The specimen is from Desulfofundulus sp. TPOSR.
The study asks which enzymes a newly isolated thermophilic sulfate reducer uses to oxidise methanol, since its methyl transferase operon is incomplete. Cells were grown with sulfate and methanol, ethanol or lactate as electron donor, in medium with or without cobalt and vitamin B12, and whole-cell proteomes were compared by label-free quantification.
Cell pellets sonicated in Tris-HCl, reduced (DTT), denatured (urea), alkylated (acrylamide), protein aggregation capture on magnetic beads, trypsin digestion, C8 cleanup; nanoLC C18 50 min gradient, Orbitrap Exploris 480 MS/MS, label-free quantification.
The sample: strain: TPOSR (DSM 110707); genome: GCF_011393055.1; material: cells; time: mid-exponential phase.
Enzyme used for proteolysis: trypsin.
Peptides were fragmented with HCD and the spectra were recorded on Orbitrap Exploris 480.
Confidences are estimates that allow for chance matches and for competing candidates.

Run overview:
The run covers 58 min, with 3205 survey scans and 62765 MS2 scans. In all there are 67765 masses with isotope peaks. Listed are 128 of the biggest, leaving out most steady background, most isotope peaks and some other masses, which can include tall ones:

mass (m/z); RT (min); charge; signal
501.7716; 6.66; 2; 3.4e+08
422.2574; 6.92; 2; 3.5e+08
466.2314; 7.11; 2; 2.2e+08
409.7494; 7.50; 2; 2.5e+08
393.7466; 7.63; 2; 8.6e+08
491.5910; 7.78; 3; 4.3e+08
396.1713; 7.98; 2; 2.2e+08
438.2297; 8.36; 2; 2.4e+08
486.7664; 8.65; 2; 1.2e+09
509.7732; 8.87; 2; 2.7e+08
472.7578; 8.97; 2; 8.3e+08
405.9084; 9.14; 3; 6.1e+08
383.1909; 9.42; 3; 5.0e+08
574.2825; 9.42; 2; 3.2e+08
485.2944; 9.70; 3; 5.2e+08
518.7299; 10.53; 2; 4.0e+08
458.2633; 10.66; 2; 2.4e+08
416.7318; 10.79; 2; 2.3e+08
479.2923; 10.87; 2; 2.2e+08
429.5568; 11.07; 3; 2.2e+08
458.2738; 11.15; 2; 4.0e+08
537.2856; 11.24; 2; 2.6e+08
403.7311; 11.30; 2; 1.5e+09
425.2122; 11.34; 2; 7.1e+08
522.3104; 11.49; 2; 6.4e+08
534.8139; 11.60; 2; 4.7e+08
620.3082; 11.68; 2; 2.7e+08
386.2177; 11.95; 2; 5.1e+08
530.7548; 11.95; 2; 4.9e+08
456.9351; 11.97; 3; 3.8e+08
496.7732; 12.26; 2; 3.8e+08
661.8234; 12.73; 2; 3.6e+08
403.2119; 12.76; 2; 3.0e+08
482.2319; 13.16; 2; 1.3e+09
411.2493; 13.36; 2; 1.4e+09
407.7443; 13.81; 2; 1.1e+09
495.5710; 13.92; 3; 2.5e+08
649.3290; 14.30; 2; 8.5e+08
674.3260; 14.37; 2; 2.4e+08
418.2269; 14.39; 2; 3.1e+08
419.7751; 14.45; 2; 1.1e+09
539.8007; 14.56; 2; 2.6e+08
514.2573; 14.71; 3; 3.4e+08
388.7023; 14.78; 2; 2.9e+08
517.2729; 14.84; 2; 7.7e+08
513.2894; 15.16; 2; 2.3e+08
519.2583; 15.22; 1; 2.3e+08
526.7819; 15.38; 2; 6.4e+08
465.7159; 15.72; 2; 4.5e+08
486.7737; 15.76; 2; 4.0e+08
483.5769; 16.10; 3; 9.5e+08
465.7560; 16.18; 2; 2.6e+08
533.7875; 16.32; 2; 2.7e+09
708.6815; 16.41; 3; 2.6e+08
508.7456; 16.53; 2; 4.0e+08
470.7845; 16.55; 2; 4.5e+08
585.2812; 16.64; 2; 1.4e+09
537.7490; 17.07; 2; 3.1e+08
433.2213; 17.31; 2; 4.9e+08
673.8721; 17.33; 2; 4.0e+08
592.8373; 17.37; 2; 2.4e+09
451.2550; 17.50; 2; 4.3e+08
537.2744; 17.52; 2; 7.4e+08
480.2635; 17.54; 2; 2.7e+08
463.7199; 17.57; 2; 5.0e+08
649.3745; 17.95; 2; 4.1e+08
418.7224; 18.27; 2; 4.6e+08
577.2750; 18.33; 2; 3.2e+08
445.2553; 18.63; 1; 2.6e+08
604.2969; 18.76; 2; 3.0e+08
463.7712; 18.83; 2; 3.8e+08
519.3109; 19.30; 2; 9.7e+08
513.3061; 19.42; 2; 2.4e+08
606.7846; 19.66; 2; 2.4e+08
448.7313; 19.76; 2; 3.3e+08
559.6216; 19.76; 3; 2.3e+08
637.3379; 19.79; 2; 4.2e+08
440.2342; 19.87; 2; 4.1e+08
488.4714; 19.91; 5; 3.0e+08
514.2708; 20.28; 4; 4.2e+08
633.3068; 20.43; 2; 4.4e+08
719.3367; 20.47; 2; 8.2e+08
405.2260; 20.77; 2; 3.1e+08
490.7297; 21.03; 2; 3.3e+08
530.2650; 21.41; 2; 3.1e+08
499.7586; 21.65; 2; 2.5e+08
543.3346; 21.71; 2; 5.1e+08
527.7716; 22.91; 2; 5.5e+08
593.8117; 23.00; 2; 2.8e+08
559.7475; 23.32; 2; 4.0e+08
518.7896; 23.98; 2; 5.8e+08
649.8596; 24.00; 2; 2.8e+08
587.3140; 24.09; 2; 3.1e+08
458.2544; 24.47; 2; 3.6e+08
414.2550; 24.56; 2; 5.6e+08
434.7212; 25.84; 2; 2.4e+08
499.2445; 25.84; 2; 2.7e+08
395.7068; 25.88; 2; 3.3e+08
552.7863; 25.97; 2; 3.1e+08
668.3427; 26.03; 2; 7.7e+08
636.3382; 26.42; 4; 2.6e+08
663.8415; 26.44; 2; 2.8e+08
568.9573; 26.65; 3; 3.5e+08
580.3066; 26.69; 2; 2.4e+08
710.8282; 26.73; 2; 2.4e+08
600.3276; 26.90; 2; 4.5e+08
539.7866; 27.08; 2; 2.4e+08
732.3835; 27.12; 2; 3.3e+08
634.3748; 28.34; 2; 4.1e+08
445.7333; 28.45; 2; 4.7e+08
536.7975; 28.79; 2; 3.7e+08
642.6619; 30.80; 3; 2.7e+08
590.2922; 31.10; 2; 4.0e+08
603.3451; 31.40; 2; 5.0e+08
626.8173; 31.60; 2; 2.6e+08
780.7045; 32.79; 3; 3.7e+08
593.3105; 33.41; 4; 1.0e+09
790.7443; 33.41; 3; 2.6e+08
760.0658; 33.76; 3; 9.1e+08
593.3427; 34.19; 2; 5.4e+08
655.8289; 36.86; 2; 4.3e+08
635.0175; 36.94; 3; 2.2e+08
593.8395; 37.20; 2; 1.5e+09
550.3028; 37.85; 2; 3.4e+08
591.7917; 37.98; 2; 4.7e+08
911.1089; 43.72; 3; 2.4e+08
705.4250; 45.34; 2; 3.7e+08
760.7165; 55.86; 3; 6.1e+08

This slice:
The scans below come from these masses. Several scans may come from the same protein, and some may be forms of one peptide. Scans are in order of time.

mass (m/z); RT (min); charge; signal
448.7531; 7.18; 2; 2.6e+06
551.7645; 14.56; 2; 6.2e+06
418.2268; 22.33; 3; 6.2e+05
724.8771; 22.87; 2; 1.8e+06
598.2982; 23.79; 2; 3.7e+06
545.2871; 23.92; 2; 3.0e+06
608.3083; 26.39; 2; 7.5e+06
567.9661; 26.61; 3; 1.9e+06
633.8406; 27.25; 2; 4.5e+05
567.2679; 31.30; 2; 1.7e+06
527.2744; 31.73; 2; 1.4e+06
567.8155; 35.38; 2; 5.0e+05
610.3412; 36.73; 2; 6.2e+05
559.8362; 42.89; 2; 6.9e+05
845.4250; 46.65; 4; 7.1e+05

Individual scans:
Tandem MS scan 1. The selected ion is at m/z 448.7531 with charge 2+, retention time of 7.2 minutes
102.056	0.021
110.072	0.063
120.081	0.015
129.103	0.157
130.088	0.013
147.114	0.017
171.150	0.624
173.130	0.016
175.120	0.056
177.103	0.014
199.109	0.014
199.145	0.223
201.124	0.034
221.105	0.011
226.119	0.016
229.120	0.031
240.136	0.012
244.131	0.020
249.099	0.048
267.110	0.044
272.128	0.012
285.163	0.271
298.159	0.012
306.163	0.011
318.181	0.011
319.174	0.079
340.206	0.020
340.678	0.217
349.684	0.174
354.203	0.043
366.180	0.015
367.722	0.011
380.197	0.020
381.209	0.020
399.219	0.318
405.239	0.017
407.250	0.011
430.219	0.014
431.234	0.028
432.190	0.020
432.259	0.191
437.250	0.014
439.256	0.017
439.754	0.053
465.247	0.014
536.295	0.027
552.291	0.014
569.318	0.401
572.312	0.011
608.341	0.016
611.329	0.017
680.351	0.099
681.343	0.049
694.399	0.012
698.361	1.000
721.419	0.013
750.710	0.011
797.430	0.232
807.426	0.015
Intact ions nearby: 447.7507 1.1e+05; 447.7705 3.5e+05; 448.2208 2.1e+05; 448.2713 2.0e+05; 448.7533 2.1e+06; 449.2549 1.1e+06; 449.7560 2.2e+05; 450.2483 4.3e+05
Putative peptide: VVEHIRGS (very high)
From: Glutamine--fructose-6-phosphate aminotransferase [isomerizing] (glmS, A0A1M6E4Q7, Desulfofundulus thermosubterraneus)
Peaks accounted for:
y3: 319.174
y4: 432.259
y5: 569.318
y5++: 285.163
y6: 698.361
y6++: 349.684
y7: 797.430
y7++: 399.219
b2: 199.145
b4: 465.247
b6++: 367.722
y5-NH3: 552.291
y6-H2O: 680.351
y6-H2O++: 340.678
a2: 171.150
a4: 437.250
int VE-CO: 201.124
int VE: 229.120
int EH-H2O: 249.099
int EH: 267.110
int VEH: 366.180
int EHI: 380.197
int HIR: 407.250
int EHIR: 536.295
Imm-E: 102.056
Imm-H: 110.072

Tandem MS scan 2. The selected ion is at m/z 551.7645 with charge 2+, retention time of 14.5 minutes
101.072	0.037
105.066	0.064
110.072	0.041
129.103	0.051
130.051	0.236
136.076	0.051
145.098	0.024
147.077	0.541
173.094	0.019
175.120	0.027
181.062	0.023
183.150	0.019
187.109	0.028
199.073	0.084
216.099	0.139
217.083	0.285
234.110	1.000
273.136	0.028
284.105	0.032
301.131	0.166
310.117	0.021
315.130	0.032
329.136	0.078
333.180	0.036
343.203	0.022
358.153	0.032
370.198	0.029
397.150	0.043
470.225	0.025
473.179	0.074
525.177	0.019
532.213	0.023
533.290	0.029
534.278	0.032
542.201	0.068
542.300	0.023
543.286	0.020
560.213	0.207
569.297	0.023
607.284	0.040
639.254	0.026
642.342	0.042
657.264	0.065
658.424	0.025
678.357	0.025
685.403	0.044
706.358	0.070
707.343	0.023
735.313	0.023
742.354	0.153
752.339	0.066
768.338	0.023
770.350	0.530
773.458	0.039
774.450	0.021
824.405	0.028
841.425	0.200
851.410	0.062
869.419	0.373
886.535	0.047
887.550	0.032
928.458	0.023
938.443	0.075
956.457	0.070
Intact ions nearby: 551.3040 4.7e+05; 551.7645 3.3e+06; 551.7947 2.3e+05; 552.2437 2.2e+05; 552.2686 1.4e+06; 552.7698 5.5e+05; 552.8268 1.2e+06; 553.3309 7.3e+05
Putative peptide: YHGDSPLVSQ (very high)
From: Tryptophan synthase beta chain (trpB, A0A1M6HEH4, Desulfofundulus thermosubterraneus)
Peaks accounted for:
y1: 147.077
y2: 234.110
y3: 333.180
b2: 301.131
b3: 358.153
b4: 473.179
b5: 560.213
b6: 657.264
b6++: 329.136
b7: 770.350
b8: 869.419
b9: 956.457
y1-NH3: 130.051
y2-H2O: 216.099
y2-NH3: 217.083
b5-H2O: 542.201
b6-H2O: 639.254
b7-H2O: 752.339
b8-H2O: 851.410
b9-H2O: 938.443
a2: 273.136
a7: 742.354
a8: 841.425
a9: 928.458
int VS: 187.109
int HGD: 310.117
int HGDS: 397.150
Imm-Q: 101.072
Imm-H: 110.072
Imm-Y: 136.076

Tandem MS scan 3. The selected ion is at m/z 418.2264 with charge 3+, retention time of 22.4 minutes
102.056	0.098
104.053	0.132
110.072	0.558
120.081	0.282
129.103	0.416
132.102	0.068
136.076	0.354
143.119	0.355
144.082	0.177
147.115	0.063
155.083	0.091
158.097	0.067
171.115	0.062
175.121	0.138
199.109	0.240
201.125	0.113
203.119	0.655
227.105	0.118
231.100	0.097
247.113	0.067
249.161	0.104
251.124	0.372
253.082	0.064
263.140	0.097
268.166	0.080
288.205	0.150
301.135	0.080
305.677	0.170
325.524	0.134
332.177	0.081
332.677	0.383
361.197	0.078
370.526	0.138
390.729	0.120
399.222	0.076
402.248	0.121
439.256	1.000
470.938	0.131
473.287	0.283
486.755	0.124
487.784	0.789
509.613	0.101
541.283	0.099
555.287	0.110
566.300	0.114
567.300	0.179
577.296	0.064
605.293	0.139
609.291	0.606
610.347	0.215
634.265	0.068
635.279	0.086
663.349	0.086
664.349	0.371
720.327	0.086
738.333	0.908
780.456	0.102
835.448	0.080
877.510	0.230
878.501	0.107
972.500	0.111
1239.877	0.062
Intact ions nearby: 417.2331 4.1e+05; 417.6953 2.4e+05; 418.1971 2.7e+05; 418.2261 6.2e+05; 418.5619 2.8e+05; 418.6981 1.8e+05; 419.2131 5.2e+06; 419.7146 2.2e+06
Putative peptide: FMPPGIHAGGLR (very high)
From: Tryptophan synthase beta chain (trpB, A0A1M6HEH4, Desulfofundulus thermosubterraneus)
Peaks accounted for:
y1: 175.121
y2: 288.205
y4: 402.248
y5: 473.287
y6: 610.347
y6++: 305.677
y8: 780.456
y8++: 390.729
y9: 877.510
y9++: 439.256
y10++: 487.784
y10+++: 325.524
a2: 251.124
int PGI: 268.166
Imm-M: 104.053
Imm-H: 110.072
Imm-F: 120.081

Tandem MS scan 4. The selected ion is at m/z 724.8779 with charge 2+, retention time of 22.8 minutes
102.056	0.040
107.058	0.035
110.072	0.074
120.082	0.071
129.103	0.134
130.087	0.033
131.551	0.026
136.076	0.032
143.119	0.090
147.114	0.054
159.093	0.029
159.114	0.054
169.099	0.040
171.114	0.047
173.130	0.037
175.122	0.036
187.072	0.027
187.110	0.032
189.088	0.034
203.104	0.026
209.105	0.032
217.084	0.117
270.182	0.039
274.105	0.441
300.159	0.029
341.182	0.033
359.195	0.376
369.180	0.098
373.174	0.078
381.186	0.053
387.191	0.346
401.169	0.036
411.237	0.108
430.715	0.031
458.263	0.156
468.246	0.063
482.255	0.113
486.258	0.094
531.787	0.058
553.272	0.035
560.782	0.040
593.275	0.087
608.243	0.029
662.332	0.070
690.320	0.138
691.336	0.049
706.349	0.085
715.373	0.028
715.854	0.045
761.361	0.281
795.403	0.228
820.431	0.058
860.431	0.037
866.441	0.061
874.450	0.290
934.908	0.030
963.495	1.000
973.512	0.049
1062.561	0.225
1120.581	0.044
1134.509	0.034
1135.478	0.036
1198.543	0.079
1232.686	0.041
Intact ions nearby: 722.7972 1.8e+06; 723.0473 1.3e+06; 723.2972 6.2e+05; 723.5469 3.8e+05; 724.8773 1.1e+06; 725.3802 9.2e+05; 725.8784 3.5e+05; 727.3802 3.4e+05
Putative peptide: SEGIVPAPESAHAIA (very high)
From: Tryptophan synthase beta chain (trpB, A0A1M6HEH4, Desulfofundulus thermosubterraneus)
Peaks accounted for:
y4: 411.237
y8: 795.403
y9: 866.441
y10: 963.495
y10++: 482.255
y11: 1062.561
y11++: 531.787
y13: 1232.686
b2: 217.084
b3: 274.105
b4: 387.191
b5: 486.258
b4-H2O: 369.180
b5-H2O: 468.246
a2: 189.088
a4: 359.195
a5: 458.263
int GI-CO: 143.119
int PA: 169.099
int GI: 171.114
int EG: 187.072
int AH: 209.105
int GIV: 270.182
int EGI: 300.159
int PESAHA: 593.275
Imm-E: 102.056
Imm-H: 110.072

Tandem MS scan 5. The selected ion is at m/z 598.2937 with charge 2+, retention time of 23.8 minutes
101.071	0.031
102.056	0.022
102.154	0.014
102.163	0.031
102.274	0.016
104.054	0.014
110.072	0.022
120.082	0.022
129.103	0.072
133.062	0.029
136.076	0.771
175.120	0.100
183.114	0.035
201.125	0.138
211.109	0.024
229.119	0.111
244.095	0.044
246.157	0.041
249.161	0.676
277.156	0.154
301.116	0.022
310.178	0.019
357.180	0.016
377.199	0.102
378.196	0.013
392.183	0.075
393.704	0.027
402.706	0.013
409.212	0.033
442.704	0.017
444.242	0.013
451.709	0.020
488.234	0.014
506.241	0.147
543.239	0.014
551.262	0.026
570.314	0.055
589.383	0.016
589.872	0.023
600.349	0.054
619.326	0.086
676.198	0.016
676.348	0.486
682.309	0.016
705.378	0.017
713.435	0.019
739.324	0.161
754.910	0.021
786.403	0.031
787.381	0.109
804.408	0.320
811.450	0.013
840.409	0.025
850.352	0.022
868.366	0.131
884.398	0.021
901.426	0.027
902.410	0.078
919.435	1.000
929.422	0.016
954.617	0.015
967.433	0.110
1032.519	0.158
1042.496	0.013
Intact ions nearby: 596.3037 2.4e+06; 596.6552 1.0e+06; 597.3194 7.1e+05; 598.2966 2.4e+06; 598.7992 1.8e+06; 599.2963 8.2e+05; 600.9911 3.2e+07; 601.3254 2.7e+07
Putative peptide: YLDQGLEMAR (very high)
From: Ribonuclease 3 (rnc, A0A1M6EKR9, Desulfofundulus thermosubterraneus)
Peaks accounted for:
y1: 175.120
y2: 246.157
y3: 377.199
y4: 506.241
y5: 619.326
y6: 676.348
y7: 804.408
y7++: 402.706
y8: 919.435
y9: 1032.519
b2: 277.156
b3: 392.183
y4-H2O: 488.234
y7-H2O: 786.403
y7-NH3: 787.381
y7-H2O++: 393.704
y8-H2O: 901.426
y8-NH3: 902.410
y8-NH3++: 451.709
a2: 249.161
int LD-CO: 201.125
int LD: 229.119
int DQ: 244.095
int DQG: 301.116
int LDQ: 357.180
Imm-Q: 101.071
Imm-E: 102.056
Imm-M: 104.054
Imm-Y: 136.076

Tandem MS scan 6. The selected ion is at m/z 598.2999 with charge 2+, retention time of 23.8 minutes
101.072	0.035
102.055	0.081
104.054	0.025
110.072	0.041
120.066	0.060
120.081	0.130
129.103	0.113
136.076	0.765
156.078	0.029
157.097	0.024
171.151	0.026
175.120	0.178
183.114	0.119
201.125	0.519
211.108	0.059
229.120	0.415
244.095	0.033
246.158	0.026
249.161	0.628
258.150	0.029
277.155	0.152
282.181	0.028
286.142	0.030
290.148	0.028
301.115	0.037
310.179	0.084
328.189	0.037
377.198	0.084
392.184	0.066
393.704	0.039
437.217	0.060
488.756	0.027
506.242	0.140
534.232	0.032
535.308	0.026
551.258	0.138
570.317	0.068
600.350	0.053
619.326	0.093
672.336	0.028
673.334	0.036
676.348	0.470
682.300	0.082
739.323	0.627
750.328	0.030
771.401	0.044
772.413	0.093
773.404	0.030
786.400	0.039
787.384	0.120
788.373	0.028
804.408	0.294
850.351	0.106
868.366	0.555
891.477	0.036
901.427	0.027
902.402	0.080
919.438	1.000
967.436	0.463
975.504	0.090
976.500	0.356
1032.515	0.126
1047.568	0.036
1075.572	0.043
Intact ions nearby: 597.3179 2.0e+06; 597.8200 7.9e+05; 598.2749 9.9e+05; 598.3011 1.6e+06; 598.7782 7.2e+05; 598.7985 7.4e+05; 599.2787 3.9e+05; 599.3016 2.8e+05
Same precursor as scan 5 and at about the same time. Recurring here: scan 5's y2, y3, y4, y5, y6, y7, y8 and y9.
Putative peptide: YLDQGLEMAR (high)
From: Ribonuclease 3 (rnc, A0A1M6EKR9, Desulfofundulus thermosubterraneus)
Peaks accounted for:
y1: 175.120
y2: 246.158
y3: 377.198
y4: 506.242
y5: 619.326
y6: 676.348
y7: 804.408
y8: 919.438
y9: 1032.515
b2: 277.155
b3: 392.184
y7-H2O: 786.400
y7-NH3: 787.384
y7-H2O++: 393.704
y8-H2O: 901.427
y8-NH3: 902.402
b6-H2O: 672.336
a2: 249.161
int LD-CO: 201.125
int LD: 229.120
int DQ: 244.095
int DQG: 301.115
Imm-Q: 101.072
Imm-E: 102.055
Imm-M: 104.054
Imm-Y: 136.076

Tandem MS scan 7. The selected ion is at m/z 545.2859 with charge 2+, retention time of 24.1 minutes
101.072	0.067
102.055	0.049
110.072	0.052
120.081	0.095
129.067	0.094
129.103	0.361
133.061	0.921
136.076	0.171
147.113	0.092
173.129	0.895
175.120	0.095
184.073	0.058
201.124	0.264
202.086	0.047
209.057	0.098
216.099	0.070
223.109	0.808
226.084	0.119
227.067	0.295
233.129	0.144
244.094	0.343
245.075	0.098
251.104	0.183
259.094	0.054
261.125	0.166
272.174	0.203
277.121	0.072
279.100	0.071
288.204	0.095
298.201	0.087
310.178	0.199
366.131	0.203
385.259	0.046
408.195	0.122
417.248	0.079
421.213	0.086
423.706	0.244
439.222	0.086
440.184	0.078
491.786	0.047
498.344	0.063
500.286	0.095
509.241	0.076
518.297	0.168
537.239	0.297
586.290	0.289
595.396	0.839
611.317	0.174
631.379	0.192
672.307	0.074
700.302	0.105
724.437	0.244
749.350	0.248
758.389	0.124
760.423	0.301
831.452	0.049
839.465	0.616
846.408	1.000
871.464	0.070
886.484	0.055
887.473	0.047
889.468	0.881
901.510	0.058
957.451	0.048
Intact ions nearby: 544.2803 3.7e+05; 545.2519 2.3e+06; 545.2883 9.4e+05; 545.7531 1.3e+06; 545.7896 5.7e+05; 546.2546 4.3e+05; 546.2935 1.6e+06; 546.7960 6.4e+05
Putative peptide: SYDEPLIPR (very high)
From: Heptaprenyl diphosphate synthase (SAMN02745219_03064, A0A1M6L6U7, Desulfofundulus thermosubterraneus)
Peaks accounted for:
y1: 175.120
y2: 272.174
y3: 385.259
y4: 498.344
y5: 595.396
y5++: 298.201
y6: 724.437
y7: 839.465
b2: 251.104
b3: 366.131
a2: 223.109
Imm-E: 102.055
Imm-Y: 136.076

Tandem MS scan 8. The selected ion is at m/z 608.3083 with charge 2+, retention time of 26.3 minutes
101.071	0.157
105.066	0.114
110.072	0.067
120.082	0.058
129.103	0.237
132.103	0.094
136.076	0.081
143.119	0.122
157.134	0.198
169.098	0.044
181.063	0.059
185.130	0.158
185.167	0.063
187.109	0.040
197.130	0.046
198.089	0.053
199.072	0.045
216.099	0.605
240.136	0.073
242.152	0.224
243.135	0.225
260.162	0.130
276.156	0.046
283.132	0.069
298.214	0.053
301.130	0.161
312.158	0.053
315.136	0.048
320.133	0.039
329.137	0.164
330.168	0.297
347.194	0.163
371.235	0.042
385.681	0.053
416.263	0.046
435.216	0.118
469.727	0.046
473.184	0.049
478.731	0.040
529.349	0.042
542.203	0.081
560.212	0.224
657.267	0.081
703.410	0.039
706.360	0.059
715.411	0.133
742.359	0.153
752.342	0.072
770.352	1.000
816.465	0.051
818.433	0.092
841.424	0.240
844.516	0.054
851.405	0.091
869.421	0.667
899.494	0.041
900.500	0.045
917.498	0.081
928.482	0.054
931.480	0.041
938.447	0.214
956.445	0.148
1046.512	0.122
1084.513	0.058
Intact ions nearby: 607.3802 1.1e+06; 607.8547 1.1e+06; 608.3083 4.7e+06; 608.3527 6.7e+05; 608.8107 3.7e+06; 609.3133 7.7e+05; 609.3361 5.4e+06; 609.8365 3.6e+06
Against scan 2, this peptide measures about 113.09 Da heavier. The peaks in common include scan 2's b2, b4, b5, b6, b6++, b7, b8 and b9. Moved by the same mass: scan 2's y1 to 260.162 (y2 here), y2 to 347.194 (y3 here).
Putative peptide: YHGDSPLVSQL (very high)
From: Tryptophan synthase beta chain (trpB, A0A1M6HEH4, Desulfofundulus thermosubterraneus)
Peaks accounted for:
y1: 132.103
y2: 260.162
y3: 347.194
b2: 301.130
b4: 473.184
b5: 560.212
b6: 657.267
b6++: 329.137
b7: 770.352
b7++: 385.681
b8: 869.421
b8++: 435.216
b9: 956.445
b9++: 478.731
b10: 1084.513
y2-H2O: 242.152
y2-NH3: 243.135
y3-NH3: 330.168
b5-H2O: 542.203
b6-H2O++: 320.133
b7-H2O: 752.342
b8-H2O: 851.405
b9-H2O: 938.447
b9-H2O++: 469.727
a7: 742.359
a8: 841.424
int VS-H2O: 169.098
int VS: 187.109
int SQ-H2O: 198.089
int SQ: 216.099
Imm-Q: 101.071
Imm-H: 110.072
Imm-Y: 136.076

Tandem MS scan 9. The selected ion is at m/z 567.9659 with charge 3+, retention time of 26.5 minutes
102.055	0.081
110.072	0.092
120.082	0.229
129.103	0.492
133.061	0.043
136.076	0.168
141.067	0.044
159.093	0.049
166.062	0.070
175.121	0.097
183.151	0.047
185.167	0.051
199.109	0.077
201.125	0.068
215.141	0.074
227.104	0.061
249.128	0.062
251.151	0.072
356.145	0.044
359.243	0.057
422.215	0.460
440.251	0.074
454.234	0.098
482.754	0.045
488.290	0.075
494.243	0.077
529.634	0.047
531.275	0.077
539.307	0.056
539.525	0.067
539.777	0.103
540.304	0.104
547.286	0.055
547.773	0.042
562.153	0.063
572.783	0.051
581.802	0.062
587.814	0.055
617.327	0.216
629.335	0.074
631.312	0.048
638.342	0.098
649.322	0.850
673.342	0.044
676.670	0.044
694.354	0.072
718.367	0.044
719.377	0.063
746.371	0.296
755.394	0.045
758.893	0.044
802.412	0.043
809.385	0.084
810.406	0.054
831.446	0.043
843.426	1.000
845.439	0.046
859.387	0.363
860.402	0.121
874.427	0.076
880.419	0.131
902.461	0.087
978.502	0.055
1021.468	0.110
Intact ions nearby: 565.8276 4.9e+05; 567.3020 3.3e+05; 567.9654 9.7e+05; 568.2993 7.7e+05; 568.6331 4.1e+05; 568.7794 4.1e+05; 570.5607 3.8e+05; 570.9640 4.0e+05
Putative peptide: KLEDYPLPEEELAR (very high)
From: Tryptophan synthase beta chain (trpB, A0A1M6HEH4, Desulfofundulus thermosubterraneus)
Peaks accounted for:
y1: 175.121
y3: 359.243
y4: 488.290
y5: 617.327
y7: 843.426
y7++: 422.215
b5: 649.322
b6: 746.371
b5-H2O: 631.312
int PE-CO: 199.109
int PE: 227.104
int PEE: 356.145
Imm-E: 102.055
Imm-Y: 136.076

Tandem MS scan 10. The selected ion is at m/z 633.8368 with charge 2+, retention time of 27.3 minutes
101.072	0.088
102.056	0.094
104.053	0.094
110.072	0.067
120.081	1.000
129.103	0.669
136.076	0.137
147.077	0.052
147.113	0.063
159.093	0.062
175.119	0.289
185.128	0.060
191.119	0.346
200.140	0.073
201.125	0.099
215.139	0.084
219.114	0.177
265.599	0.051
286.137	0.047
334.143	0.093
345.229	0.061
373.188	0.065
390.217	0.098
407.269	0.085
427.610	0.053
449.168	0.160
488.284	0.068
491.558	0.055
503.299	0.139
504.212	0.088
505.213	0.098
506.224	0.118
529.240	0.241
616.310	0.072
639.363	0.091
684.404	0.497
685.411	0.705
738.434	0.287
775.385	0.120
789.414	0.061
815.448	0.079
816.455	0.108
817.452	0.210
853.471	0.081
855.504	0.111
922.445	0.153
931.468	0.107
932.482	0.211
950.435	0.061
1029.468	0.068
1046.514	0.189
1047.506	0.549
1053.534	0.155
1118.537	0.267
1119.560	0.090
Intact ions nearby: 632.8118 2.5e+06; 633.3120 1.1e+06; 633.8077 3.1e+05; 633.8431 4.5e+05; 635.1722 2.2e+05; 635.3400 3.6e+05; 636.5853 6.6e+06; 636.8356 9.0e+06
Putative peptide: GRAEDVFFIGR (very high)
From: Glutamine--fructose-6-phosphate aminotransferase [isomerizing] (glmS, A0A1M6E4Q7, Desulfofundulus thermosubterraneus)
Peaks accounted for:
y1: 175.119
y3: 345.229
y5: 639.363
y6: 738.434
y7: 853.471
y9: 1053.534
b5: 529.240
b7: 775.385
b8: 922.445
Imm-E: 102.056
Imm-F: 120.081

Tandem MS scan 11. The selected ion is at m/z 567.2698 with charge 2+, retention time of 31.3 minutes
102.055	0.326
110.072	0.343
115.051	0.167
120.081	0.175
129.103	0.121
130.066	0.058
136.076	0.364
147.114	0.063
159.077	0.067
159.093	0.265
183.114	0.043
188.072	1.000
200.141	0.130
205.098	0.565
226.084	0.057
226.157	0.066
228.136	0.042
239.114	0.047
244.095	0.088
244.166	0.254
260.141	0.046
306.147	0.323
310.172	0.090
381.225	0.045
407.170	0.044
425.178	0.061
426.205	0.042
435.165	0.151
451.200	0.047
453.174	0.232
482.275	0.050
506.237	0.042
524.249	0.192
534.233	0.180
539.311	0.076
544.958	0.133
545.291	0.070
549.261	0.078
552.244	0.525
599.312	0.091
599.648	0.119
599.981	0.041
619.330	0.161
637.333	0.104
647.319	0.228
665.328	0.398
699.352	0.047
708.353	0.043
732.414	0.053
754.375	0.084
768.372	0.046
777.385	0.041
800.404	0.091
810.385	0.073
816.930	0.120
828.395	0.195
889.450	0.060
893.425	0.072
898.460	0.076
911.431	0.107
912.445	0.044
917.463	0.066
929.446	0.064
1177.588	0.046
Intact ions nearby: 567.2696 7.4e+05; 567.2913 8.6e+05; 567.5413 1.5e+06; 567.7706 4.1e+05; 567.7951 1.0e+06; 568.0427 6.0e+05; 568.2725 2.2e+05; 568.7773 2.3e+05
Putative peptide: EADHVLYTW (very high)
From: Glutamine--fructose-6-phosphate aminotransferase [isomerizing] (glmS, A0A1M6E4Q7, Desulfofundulus thermosubterraneus)
Peaks accounted for:
y1: 205.098
y2: 306.147
b4: 453.174
b5: 552.244
b6: 665.328
b7: 828.395
b8: 929.446
y3-H2O: 451.200
b4-H2O: 435.165
b5-H2O: 534.233
b6-H2O: 647.319
b7-H2O: 810.385
b8-H2O: 911.431
a1: 102.055
a4: 425.178
a5: 524.249
a6: 637.333
Imm-H: 110.072
Imm-Y: 136.076
Imm-W: 159.093

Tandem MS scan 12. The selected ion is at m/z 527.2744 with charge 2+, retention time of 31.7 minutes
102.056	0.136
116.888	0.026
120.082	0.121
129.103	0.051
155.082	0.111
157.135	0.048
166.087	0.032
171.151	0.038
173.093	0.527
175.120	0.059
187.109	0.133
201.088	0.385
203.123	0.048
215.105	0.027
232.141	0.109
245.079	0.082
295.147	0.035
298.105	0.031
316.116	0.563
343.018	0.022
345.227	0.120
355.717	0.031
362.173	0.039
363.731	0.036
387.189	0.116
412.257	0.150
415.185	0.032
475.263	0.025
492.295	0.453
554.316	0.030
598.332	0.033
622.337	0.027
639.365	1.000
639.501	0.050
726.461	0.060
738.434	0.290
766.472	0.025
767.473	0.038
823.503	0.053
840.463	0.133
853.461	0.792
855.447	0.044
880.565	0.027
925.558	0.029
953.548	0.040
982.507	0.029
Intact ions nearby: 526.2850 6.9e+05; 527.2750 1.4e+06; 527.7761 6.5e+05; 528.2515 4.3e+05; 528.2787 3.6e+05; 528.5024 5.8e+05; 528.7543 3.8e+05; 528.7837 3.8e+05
Compared with scan 10, the neutral mass is about 213.12 Da lighter. The peaks in common include that scan's y1, y3, y5, y6 and y7. Moved by the same mass: scan 10's b5 to 316.116 (b3 here).
Putative peptide: AEDVFFIGR (very high)
From: Glutamine--fructose-6-phosphate aminotransferase [isomerizing] (glmS, A0A1M6E4Q7, Desulfofundulus thermosubterraneus)
Peaks accounted for:
y1: 175.120
y2: 232.141
y3: 345.227
y4: 492.295
y5: 639.365
y6: 738.434
y7: 853.461
y8: 982.507
b2: 201.088
b3: 316.116
b4: 415.185
y5-NH3: 622.337
b3-H2O: 298.105
a2: 173.093
a4: 387.189
int DV-CO: 187.109
int DV: 215.105
int ED: 245.079
int FF: 295.147
int DVF: 362.173
Imm-E: 102.056
Imm-F: 120.082

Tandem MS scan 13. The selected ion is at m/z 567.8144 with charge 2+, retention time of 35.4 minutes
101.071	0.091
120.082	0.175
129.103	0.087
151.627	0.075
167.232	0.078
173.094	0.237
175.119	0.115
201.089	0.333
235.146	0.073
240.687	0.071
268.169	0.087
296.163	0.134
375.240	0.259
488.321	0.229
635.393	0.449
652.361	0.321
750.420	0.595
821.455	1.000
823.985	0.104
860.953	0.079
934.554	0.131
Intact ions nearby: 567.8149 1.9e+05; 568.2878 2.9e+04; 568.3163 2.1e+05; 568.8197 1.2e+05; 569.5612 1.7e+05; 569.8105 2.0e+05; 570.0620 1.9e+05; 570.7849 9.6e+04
Putative peptide: EAIADFISIR (very high)
From: Heptaprenyl diphosphate synthase (SAMN02745219_03064, A0A1M6L6U7, Desulfofundulus thermosubterraneus)
Peaks accounted for:
y1: 175.119
y3: 375.240
y4: 488.321
y5: 635.393
y6: 750.420
y7: 821.455
y8: 934.554
b2: 201.089
b3-H2O: 296.163
a2: 173.094
Imm-F: 120.082

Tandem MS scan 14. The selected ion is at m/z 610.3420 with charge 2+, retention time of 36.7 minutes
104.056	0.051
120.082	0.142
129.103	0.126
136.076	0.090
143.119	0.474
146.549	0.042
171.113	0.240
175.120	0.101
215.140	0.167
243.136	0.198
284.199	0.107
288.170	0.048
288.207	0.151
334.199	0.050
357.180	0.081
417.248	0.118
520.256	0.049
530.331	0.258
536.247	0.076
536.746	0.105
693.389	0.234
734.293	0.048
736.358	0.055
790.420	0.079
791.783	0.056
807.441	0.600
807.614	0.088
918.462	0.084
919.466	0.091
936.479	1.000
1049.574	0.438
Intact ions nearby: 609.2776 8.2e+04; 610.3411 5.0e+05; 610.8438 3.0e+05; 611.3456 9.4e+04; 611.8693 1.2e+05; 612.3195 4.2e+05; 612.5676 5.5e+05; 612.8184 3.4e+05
Putative peptide: GIIENYLELR (very high)
From: Glutamine--fructose-6-phosphate aminotransferase [isomerizing] (glmS, A0A1M6E4Q7, Desulfofundulus thermosubterraneus)
Peaks accounted for:
y1: 175.120
y2: 288.207
y3: 417.248
y4: 530.331
y5: 693.389
y6: 807.441
y7: 936.479
y8: 1049.574
b2: 171.113
b3: 284.199
y6-NH3: 790.420
y7-H2O: 918.462
y7-NH3: 919.466
a2: 143.119
int IE-CO: 215.140
int IE: 243.136
int IEN: 357.180
Imm-Y: 136.076

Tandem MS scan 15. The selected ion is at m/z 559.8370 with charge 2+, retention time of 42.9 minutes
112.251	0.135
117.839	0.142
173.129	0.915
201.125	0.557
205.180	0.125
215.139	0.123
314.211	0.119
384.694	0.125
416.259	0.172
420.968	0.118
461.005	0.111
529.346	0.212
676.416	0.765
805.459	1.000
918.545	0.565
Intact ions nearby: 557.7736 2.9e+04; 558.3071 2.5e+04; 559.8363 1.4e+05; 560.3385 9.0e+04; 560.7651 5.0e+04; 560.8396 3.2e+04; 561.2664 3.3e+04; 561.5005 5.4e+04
Putative peptide: SLLEFIRLQ (very high)
From: Sensor_kinase_SpoOB-type, alpha-helical domain (SAMN02745219_01478, A0A1M6FIA0, Desulfofundulus thermosubterraneus)
Peaks accounted for:
y3: 416.259
y4: 529.346
y5: 676.416
y6: 805.459
y7: 918.545
b2: 201.125
b3: 314.211
a2: 173.129

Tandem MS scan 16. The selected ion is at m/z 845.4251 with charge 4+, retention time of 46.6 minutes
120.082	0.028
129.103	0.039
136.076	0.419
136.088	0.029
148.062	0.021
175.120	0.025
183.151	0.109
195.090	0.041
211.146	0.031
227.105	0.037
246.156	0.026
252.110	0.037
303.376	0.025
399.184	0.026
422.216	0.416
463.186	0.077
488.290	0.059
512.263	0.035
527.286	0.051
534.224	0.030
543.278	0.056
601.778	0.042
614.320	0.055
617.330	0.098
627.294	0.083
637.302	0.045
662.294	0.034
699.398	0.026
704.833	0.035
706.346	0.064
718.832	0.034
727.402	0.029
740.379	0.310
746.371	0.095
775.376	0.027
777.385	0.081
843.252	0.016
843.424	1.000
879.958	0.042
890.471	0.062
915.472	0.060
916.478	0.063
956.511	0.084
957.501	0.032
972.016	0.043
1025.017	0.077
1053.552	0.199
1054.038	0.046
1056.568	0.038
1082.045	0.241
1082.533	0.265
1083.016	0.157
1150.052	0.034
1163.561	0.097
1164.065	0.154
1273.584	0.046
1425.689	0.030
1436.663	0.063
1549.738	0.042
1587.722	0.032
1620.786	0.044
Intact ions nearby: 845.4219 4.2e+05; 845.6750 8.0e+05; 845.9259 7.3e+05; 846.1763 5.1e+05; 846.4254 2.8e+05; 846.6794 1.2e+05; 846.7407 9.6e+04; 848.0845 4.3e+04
Relative to scan 9, the neutral mass is about 1676.80 Da heavier. The peaks in common include that scan's y1, y4, y5, y7 and y7++.
Putative peptide: GHGFLDLPSYDAYLAGKLEDYPLPEEELAR (very high)
From: Tryptophan synthase beta chain (trpB, A0A1M6HEH4, Desulfofundulus thermosubterraneus)
Peaks accounted for:
y1: 175.120
y2: 246.156
y4: 488.290
y5: 617.330
y6: 746.371
y7: 843.424
y7++: 422.216
y8: 956.511
y9: 1053.552
y9++: 527.286
y15++: 879.958
y16++: 915.472
y17++: 972.016
b2: 195.090
b3: 252.110
b4: 399.184
b5: 512.263
b6: 627.294
b7: 740.379
b11++: 601.778
b12: 1273.584
b12++: 637.302
b13: 1436.663
b13++: 718.832
b14: 1549.738
b14++: 775.376
b15: 1620.786
b20++: 1082.045
b21++: 1163.561
y25-NH3++: 1425.689
int LP-CO: 183.151
int LP: 211.146
int PE: 227.105
int PSYD: 463.186
int PSYDA: 534.224
Imm-F: 120.082
Imm-Y: 136.076
b21++ isotope: 1164.065

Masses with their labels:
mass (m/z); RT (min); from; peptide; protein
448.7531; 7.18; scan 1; VVEHIRGS; glmS
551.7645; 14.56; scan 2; YHGDSPLVSQ; trpB
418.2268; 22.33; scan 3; FMPPGIHAGGLR; trpB
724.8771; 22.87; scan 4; SEGIVPAPESAHAIA; trpB
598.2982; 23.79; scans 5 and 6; YLDQGLEMAR; rnc
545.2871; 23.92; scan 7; SYDEPLIPR; Heptaprenyl diphosphate synthase (A0A1M6L6U7)
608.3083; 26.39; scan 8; YHGDSPLVSQL; trpB
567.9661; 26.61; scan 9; KLEDYPLPEEELAR; trpB
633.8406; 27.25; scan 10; GRAEDVFFIGR; glmS
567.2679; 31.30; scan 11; EADHVLYTW; glmS
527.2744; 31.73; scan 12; AEDVFFIGR; glmS
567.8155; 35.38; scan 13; EAIADFISIR; Heptaprenyl diphosphate synthase (A0A1M6L6U7)
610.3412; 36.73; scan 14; GIIENYLELR; glmS
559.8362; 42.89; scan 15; SLLEFIRLQ; Sensor_kinase_SpoOB-type, alpha-helical domain (A0A1M6FIA0)
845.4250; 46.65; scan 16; GHGFLDLPSYDAYLAGKLEDYPLPEEELAR; trpB

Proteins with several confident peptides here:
- Scans 1, 10, 11, 12 and 14: 5 peptides of Glutamine--fructose-6-phosphate aminotransferase [isomerizing] (glmS, A0A1M6E4Q7, Desulfofundulus thermosubterraneus). These scans cover residues 101-110, 148-155, 384-392 and 463-473 of its 609 residues.
- Scans 2, 3, 4, 8, 9 and 16: 6 peptides of Tryptophan synthase beta chain (trpB, A0A1M6HEH4, Desulfofundulus thermosubterraneus). These scans cover residues 328-350, 376-390 and 414-443 of its 454 residues.
- Scans 7 and 13: 2 peptides of Heptaprenyl diphosphate synthase (SAMN02745219_03064, A0A1M6L6U7, Desulfofundulus thermosubterraneus). These scans cover residues 134-142 and 320-329 of its 331 residues.